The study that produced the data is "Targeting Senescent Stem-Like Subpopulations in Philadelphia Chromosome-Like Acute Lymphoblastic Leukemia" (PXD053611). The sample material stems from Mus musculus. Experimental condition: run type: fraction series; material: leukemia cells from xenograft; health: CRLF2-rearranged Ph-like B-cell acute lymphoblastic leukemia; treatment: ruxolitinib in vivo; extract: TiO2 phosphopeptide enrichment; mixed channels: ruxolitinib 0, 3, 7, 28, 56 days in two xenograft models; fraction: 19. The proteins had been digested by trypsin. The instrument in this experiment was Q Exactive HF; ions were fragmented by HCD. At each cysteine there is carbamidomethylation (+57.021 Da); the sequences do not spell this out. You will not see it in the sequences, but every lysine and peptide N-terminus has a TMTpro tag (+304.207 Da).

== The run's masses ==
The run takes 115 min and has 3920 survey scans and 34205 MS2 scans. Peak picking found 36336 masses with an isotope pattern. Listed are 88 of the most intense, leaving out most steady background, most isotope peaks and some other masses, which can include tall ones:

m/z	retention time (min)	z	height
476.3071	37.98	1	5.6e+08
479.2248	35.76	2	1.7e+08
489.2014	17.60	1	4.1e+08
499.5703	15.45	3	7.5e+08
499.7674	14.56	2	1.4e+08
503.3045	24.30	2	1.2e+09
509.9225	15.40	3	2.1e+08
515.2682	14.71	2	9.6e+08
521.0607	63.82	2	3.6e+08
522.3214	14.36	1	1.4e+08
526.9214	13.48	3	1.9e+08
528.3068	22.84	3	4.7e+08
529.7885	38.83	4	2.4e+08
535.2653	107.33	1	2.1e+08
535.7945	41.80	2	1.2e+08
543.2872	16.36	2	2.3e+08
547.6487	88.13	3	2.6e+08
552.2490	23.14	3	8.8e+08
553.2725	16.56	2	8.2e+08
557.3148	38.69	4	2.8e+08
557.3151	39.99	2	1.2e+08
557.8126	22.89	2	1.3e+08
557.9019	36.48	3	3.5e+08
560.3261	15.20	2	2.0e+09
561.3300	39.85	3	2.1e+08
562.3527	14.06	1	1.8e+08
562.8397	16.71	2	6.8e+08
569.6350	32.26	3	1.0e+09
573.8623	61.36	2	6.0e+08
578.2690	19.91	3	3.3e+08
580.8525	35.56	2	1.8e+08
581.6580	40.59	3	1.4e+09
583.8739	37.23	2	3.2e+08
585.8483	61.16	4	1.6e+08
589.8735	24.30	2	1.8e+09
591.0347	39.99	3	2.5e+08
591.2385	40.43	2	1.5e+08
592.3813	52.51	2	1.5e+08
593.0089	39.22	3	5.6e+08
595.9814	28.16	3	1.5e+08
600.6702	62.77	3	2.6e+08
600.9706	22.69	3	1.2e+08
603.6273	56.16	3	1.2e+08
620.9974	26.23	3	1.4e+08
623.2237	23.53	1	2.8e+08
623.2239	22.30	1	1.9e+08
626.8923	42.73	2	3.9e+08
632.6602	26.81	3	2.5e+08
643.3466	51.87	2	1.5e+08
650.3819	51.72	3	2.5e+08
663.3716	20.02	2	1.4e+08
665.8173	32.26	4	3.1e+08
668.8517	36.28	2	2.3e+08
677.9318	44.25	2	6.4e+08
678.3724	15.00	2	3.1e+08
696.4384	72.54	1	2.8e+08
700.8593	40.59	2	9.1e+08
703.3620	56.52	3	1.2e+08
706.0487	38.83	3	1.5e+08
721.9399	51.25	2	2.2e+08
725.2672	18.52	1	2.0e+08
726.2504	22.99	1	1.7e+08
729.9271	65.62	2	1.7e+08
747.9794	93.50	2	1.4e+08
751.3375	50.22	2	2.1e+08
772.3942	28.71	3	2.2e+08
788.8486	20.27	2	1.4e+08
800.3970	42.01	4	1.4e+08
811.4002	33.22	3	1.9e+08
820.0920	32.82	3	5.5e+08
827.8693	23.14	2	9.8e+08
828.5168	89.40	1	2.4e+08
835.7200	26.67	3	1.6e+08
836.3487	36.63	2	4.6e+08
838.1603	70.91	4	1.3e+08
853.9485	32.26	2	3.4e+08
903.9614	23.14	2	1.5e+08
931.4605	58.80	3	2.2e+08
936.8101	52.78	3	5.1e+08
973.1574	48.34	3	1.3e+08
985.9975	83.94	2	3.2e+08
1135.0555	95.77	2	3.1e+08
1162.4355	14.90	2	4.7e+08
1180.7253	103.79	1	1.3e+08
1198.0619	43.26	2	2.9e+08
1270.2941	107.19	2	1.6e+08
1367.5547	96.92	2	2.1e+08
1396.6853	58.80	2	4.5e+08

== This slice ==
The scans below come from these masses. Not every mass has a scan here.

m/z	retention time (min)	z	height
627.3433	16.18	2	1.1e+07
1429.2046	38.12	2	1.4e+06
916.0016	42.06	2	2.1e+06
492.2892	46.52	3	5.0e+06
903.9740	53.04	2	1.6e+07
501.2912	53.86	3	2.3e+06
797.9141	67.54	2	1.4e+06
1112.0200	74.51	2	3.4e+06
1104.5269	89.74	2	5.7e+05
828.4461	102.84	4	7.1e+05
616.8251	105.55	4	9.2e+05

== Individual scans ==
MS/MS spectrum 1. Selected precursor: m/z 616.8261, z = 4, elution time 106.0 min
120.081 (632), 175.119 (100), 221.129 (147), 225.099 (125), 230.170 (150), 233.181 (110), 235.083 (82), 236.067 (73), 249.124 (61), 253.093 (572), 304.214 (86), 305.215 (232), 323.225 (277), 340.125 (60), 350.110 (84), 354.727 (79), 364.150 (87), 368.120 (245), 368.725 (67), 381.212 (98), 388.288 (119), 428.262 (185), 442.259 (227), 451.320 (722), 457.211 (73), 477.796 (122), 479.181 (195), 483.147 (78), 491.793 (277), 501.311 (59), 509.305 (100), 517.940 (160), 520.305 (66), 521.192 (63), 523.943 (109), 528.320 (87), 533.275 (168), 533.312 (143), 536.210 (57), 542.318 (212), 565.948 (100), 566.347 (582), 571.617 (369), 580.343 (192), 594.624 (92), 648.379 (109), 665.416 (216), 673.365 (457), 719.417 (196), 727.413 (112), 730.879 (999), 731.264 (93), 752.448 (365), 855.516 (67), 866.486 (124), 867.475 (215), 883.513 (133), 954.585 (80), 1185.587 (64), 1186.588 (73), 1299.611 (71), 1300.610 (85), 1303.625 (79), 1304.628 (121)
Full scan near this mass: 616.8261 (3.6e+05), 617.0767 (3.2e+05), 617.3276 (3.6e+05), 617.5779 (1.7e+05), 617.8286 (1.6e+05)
Interpretation: RGFAFVTFDDHDSVDK
Confidence: 0.99
Other contenders: n/a
Peak assignments: 120.081 is Imm-F, 221.129 is int TF-CO, 225.099 is int DH-CO, 249.124 is int TF, 253.093 is int DH, 305.215 is cleaved tag, 340.125 is int HDS, 364.150 is int TFD, 368.120 is int DDH, 368.725 is b4++, 442.259 is b5++, 451.320 is y1, 479.181 is int TFDD, 483.147 is int DDHD, 491.793 is b6++, 501.311 is b2-NH3, 533.275 is b11+++, 533.312 is b7-H2O++, 542.318 is b7++, 566.347 is y2, 571.617 is b12+++, 648.379 is b3-NH3, 673.365 is b9++, 719.417 is b4-NH3, 730.879 is b10++, 752.448 is y4, 855.516 is a5, 866.486 is b5-NH3, 867.475 is y5, 883.513 is b5

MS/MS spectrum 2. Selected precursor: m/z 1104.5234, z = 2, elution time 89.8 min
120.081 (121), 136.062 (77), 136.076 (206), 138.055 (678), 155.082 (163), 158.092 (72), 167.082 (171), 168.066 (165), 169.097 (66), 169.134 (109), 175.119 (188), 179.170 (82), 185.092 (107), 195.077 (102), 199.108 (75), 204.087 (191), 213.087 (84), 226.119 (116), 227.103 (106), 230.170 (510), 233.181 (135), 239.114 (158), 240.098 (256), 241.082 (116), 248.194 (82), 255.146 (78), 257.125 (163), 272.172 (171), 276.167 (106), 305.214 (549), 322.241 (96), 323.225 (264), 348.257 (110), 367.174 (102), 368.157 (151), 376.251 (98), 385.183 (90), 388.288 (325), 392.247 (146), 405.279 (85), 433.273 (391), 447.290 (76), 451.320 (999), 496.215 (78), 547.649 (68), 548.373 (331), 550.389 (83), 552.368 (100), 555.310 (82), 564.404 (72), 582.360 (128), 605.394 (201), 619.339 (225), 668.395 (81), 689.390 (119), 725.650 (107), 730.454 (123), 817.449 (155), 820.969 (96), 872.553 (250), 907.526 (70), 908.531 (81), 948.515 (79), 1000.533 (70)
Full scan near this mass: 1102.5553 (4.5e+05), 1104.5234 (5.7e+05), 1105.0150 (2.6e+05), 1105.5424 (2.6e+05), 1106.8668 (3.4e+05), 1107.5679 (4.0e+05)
Interpretation: QADLS(ph)FSS(ph)PVEMK isolated at M+1
Confidence: 0.45
Other contenders: QADLSFS(ph)S(ph)PVEMK isolated at M+1, 0.15; QADLS(ph)FS(ph)SPVEMK isolated at M+1, 0.10
Peak assignments under the best match: 120.081 is Imm-F, 305.214 is cleaved tag, 405.279 is a1, 433.273 is b1, 451.320 is y1, 582.360 is y2, 619.339 is b3, 907.526 is y5, 908.531 is y5 isotope, 948.515 is b6-H3PO4

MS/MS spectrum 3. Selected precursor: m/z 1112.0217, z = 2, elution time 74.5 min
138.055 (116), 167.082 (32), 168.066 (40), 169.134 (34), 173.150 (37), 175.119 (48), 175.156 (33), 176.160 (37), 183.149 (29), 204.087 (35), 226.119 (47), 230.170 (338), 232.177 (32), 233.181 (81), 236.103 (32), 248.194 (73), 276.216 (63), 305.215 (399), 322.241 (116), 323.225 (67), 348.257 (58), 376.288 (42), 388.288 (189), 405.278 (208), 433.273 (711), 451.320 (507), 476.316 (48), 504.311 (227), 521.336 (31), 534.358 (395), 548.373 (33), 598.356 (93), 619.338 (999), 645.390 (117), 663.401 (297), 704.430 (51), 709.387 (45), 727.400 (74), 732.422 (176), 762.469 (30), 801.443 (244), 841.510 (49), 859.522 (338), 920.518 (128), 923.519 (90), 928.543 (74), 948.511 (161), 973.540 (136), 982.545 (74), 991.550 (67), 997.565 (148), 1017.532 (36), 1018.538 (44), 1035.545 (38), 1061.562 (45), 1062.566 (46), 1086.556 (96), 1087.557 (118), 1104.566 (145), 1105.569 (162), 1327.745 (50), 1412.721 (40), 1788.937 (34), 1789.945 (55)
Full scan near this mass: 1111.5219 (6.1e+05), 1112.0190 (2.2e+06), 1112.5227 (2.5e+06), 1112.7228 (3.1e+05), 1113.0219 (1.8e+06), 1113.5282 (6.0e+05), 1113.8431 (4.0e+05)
Interpretation: QADLS(ph)FSS(ph)PVEM(ox)K
Confidence: 0.80
Other contenders: QADLSFS(ph)S(ph)PVEM(ox)K, 0.15
Peak assignments under the best match: 305.215 is cleaved tag, 405.278 is a1, 433.273 is b1, 451.320 is y1, 476.316 is a2, 504.311 is b2, 534.358 is y2-CH4SO, 598.356 is y2, 619.338 is b3, 663.401 is y3-CH4SO, 704.430 is a4, 709.387 is y3-H2O, 727.400 is y3, 732.422 is b4, 762.469 is y4-CH4SO, 801.443 is b5-H3PO4, 859.522 is y5-CH4SO, 923.519 is y5, 948.511 is b6-H3PO4, 1035.545 is b7-H3PO4

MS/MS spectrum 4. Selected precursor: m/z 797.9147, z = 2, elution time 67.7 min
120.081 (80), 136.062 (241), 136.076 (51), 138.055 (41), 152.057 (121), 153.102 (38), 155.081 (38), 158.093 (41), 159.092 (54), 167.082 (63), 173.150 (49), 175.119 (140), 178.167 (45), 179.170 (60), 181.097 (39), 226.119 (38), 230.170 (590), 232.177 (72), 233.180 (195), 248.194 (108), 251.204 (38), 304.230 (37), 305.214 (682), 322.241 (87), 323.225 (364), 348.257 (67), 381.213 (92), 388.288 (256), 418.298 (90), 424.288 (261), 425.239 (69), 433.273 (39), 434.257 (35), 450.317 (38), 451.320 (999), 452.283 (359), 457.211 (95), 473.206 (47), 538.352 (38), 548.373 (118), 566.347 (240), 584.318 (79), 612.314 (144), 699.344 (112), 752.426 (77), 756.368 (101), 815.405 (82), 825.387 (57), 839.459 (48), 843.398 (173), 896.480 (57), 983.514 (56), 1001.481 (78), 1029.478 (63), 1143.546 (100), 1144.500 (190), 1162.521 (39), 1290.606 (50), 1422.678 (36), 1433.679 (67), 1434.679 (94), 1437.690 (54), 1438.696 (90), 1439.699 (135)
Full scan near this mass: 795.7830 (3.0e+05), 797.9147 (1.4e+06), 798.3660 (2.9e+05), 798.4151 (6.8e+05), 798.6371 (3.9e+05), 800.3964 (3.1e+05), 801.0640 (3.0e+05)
Interpretation: FCSGSWDK
Confidence: 0.99
Other contenders: n/a
Peak assignments: 120.081 is Imm-F, 159.092 is Imm-W, 305.214 is cleaved tag, 424.288 is a1, 451.320 is y1, 452.283 is b1, 566.347 is y2, 584.318 is a2, 612.314 is b2, 699.344 is b3, 752.426 is y3, 756.368 is b4, 815.405 is a5, 825.387 is b5-H2O, 839.459 is y4, 843.398 is b5, 896.480 is y5, 983.514 is y6, 1001.481 is a6, 1029.478 is b6, 1143.546 is y7, 1144.500 is b7

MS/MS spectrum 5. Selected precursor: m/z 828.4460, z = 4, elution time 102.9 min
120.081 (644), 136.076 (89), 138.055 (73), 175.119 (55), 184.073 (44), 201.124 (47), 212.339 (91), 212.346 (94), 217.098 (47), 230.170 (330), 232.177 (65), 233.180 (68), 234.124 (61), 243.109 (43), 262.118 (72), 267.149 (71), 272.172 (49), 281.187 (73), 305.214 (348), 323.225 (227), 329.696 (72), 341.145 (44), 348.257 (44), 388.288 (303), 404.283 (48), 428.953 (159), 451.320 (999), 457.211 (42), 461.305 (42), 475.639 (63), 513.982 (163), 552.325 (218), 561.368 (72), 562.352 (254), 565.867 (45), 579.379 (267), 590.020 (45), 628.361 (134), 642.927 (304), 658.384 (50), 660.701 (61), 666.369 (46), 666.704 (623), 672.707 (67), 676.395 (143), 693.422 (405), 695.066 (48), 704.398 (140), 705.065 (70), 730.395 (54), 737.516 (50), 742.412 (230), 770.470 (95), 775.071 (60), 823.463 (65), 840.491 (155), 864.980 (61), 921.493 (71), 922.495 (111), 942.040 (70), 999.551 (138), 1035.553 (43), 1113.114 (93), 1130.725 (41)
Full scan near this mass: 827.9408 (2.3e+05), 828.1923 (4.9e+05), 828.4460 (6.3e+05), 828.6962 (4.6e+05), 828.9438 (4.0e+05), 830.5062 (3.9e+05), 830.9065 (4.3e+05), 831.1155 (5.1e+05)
Interpretation: KKDAS(ph)DDLDDLNFFNQK isolated at M+1
Confidence: 0.99
Other contenders: n/a
Peak assignments: 120.081 is Imm-F, 234.124 is int NF-CO, 243.109 is int NQ, 262.118 is int NF, 305.214 is cleaved tag, 428.953 is b3+++, 451.320 is y1, 561.368 is y2-H2O, 562.352 is y2-NH3, 579.379 is y2, 642.927 is b3++, 676.395 is y3-NH3, 693.422 is y3, 737.516 is b1, 770.470 is b6-H3PO4++, 775.071 is b12+++, 823.463 is y4-NH3, 840.491 is y4, 942.040 is b9-H3PO4++, 999.551 is b10-H3PO4++, 1113.114 is b12-H3PO4++

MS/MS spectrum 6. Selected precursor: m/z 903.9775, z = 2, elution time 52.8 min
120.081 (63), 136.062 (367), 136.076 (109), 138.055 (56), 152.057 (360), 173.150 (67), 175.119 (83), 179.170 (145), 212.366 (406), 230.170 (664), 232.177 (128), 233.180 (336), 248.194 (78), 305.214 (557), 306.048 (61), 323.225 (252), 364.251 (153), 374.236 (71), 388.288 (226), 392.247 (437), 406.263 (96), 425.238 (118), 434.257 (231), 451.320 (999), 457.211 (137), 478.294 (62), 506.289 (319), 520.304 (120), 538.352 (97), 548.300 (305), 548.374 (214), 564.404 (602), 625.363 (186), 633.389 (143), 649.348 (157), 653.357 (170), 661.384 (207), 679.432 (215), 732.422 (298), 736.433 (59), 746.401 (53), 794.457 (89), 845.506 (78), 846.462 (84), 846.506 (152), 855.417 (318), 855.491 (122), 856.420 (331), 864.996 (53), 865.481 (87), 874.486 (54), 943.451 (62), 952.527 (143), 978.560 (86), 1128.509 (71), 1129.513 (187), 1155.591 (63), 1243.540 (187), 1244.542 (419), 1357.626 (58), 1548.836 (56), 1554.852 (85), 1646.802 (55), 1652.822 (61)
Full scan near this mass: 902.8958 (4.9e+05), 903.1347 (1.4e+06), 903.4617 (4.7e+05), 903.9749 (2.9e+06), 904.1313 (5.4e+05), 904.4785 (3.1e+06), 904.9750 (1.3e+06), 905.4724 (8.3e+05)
Interpretation: no reliable match

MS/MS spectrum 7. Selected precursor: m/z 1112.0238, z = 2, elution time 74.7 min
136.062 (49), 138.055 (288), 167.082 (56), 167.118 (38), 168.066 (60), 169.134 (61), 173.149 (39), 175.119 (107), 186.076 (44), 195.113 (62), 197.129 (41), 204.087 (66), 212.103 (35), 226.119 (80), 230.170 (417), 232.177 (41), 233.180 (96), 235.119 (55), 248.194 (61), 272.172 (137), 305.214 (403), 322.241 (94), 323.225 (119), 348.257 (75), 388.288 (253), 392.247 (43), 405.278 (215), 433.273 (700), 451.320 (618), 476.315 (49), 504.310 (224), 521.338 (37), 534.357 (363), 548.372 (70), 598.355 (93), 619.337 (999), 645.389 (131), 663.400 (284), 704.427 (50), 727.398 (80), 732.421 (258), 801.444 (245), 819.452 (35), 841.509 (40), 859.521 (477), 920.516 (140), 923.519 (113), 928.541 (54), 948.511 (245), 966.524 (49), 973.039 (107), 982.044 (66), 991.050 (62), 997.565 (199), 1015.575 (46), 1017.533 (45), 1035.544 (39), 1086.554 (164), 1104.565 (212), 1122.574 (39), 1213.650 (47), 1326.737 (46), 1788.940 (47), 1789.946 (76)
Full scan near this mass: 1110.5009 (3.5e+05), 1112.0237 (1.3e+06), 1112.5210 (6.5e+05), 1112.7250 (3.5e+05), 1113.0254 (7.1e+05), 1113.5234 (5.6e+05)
Interpretation: QADLSFS(ph)S(ph)PVEM(ox)K
Confidence: 0.98
Other contenders: n/a
Peak assignments: 169.134 is int PV-CO, 197.129 is int PV, 305.214 is cleaved tag, 405.278 is a1, 433.273 is b1, 451.320 is y1, 476.315 is a2, 504.310 is b2, 534.357 is y2-CH4SO, 598.355 is y2, 619.337 is b3, 663.400 is y3-CH4SO, 704.427 is a4, 727.398 is y3, 732.421 is b4, 801.444 is b5-H2O, 819.452 is b5, 859.521 is y5-CH4SO, 923.519 is y5, 948.511 is b6-H2O, 966.524 is b6, 1035.544 is b7-H3PO4

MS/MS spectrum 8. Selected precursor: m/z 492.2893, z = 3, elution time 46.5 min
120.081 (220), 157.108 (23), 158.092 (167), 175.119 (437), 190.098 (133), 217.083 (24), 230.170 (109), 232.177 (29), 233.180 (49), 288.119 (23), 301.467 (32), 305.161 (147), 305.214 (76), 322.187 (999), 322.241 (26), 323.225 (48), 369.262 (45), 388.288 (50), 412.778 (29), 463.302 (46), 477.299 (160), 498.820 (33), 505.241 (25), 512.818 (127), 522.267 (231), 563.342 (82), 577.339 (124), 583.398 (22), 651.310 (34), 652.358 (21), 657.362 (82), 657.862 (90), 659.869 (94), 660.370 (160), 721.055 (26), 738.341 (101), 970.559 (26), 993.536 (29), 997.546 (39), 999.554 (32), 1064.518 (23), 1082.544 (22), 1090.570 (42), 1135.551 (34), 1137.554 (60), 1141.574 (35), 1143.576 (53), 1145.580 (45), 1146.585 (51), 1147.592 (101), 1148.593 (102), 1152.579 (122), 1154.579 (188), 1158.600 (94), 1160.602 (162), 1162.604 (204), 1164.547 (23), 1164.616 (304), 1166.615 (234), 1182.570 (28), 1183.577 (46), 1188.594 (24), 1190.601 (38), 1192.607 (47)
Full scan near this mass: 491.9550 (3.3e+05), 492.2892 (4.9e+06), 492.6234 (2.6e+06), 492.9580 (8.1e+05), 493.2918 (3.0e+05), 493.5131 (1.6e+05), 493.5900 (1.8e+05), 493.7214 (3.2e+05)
Interpretation: KSEAEFR
Confidence: 0.99
Other contenders: n/a
Peak assignments: 120.081 is Imm-F, 157.108 is y1-H2O, 158.092 is y1-NH3, 175.119 is y1, 217.083 is int SE, 288.119 is int SEA, 305.161 is y2-NH3, 305.214 is cleaved tag, 322.187 is y2, 369.262 is b1++, 412.778 is b2++, 477.299 is b3++, 505.241 is y4-NH3, 512.818 is b4++, 522.267 is y4, 577.339 is b5++, 651.310 is y5, 738.341 is y6

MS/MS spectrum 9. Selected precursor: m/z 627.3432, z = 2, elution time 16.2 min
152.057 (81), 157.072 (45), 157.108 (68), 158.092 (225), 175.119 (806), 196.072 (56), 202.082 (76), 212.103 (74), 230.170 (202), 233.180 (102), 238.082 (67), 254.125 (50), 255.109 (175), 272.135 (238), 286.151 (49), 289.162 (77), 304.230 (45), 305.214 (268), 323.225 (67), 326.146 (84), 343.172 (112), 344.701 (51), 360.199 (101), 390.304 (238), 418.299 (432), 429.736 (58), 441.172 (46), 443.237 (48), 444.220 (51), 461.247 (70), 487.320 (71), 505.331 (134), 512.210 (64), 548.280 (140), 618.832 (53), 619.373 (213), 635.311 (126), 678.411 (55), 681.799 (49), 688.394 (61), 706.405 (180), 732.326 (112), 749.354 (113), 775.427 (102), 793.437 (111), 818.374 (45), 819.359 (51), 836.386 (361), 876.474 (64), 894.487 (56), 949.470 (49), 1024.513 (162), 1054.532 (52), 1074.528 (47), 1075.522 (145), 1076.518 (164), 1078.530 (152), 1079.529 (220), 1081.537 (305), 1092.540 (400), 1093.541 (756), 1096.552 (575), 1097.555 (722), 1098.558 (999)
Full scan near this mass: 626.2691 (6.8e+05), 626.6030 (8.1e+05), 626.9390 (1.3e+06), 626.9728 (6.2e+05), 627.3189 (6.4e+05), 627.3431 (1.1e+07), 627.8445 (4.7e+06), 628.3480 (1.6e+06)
Interpretation: ISNSSTANR
Confidence: 0.99
Other contenders: n/a
Peak assignments: 157.108 is y1-H2O, 158.092 is y1-NH3, 175.119 is y1, 202.082 is int SN, 272.135 is y2-NH3, 289.162 is y2, 305.214 is cleaved tag, 343.172 is y3-NH3, 360.199 is y3, 390.304 is a1, 418.299 is b1, 443.237 is y4-H2O, 444.220 is y4-NH3, 461.247 is y4, 487.320 is b2-H2O, 505.331 is b2, 548.280 is y5, 618.832 is p-NH3++, 619.373 is b3, 635.311 is y6, 678.411 is a4, 688.394 is b4-H2O, 706.405 is b4, 732.326 is y7-NH3, 749.354 is y7, 775.427 is b5-H2O, 793.437 is b5, 818.374 is y8-H2O, 819.359 is y8-NH3, 836.386 is y8, 876.474 is b6-H2O, 894.487 is b6

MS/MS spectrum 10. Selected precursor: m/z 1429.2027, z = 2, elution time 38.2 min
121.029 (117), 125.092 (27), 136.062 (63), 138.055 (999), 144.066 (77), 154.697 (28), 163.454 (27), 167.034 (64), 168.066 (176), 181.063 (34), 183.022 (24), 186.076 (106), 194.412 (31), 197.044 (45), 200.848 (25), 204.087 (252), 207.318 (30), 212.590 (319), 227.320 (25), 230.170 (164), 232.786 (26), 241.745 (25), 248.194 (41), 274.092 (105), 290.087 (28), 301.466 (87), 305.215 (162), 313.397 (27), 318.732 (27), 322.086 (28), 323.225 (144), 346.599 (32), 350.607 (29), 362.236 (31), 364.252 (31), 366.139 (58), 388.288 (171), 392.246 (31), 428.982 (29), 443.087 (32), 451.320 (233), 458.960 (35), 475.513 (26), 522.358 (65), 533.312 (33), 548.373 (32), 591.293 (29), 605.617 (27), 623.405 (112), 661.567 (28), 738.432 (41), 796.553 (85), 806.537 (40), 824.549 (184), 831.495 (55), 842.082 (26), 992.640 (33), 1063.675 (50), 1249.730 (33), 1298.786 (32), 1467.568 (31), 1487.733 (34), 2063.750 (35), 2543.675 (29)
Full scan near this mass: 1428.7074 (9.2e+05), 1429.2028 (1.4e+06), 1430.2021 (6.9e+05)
Interpretation: SKPAAADS(ph)EGEEEEDTAK isolated at M+1
Confidence: 0.99
Other contenders: n/a
Peak assignments: 305.215 is cleaved tag, 364.252 is a1, 392.246 is b1, 451.320 is y1, 522.358 is y2, 623.405 is y3, 738.432 is y4, 796.553 is a2, 806.537 is b2-H2O, 824.549 is b2, 992.640 is b4, 1063.675 is b5, 1249.730 is b7

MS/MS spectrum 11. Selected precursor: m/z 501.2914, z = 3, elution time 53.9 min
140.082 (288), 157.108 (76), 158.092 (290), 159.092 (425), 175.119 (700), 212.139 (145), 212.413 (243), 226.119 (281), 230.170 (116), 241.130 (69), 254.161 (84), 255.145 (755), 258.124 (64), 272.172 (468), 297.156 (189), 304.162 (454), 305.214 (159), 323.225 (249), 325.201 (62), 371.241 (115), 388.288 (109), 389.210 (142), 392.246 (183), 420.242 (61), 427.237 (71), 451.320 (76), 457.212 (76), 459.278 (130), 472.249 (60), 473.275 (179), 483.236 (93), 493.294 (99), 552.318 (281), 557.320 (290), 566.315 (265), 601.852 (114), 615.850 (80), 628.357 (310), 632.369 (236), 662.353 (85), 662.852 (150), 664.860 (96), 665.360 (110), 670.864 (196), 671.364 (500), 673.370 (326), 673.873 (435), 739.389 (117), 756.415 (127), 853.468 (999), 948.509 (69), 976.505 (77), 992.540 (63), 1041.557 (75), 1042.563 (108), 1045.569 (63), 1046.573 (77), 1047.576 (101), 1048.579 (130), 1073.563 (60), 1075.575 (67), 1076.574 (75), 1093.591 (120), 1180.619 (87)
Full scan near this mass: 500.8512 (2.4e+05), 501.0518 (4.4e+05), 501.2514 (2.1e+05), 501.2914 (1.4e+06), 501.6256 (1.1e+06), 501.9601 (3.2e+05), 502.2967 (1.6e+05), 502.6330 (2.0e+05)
Interpretation: STRPQAWVPR
Confidence: 0.99
Other contenders: n/a
Peak assignments: 157.108 is y1-H2O, 158.092 is y1-NH3, 159.092 is Imm-W, 175.119 is y1, 226.119 is int PQ, 254.161 is y2-H2O, 255.145 is y2-NH3, 258.124 is int AW, 272.172 is y2, 297.156 is int PQA, 305.214 is cleaved tag, 325.201 is b3++, 371.241 is y3, 392.246 is b1, 427.237 is y7++, 473.275 is b6++, 483.236 is int PQAW, 493.294 is b2, 557.320 is y4, 566.315 is b7++, 615.850 is b8++, 628.357 is y5, 632.369 is b3-NH3, 739.389 is y6-NH3, 756.415 is y6, 853.468 is y7, 992.540 is y8-NH3, 1093.591 is y9-NH3

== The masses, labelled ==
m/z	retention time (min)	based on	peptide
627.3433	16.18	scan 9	ISNSSTANR
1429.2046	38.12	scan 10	SKPAAADS(ph)EGEEEEDTAK isolated at M+1
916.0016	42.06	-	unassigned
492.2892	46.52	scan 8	KSEAEFR
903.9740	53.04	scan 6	unassigned
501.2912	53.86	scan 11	STRPQAWVPR
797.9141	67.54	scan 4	FCSGSWDK
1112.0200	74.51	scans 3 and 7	QADLSFS(ph)S(ph)PVEM(ox)K
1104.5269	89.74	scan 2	QADLS(ph)FSS(ph)PVEMK isolated at M+1 (only a guess)
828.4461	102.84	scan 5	KKDAS(ph)DDLDDLNFFNQK isolated at M+1
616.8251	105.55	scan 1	RGFAFVTFDDHDSVDK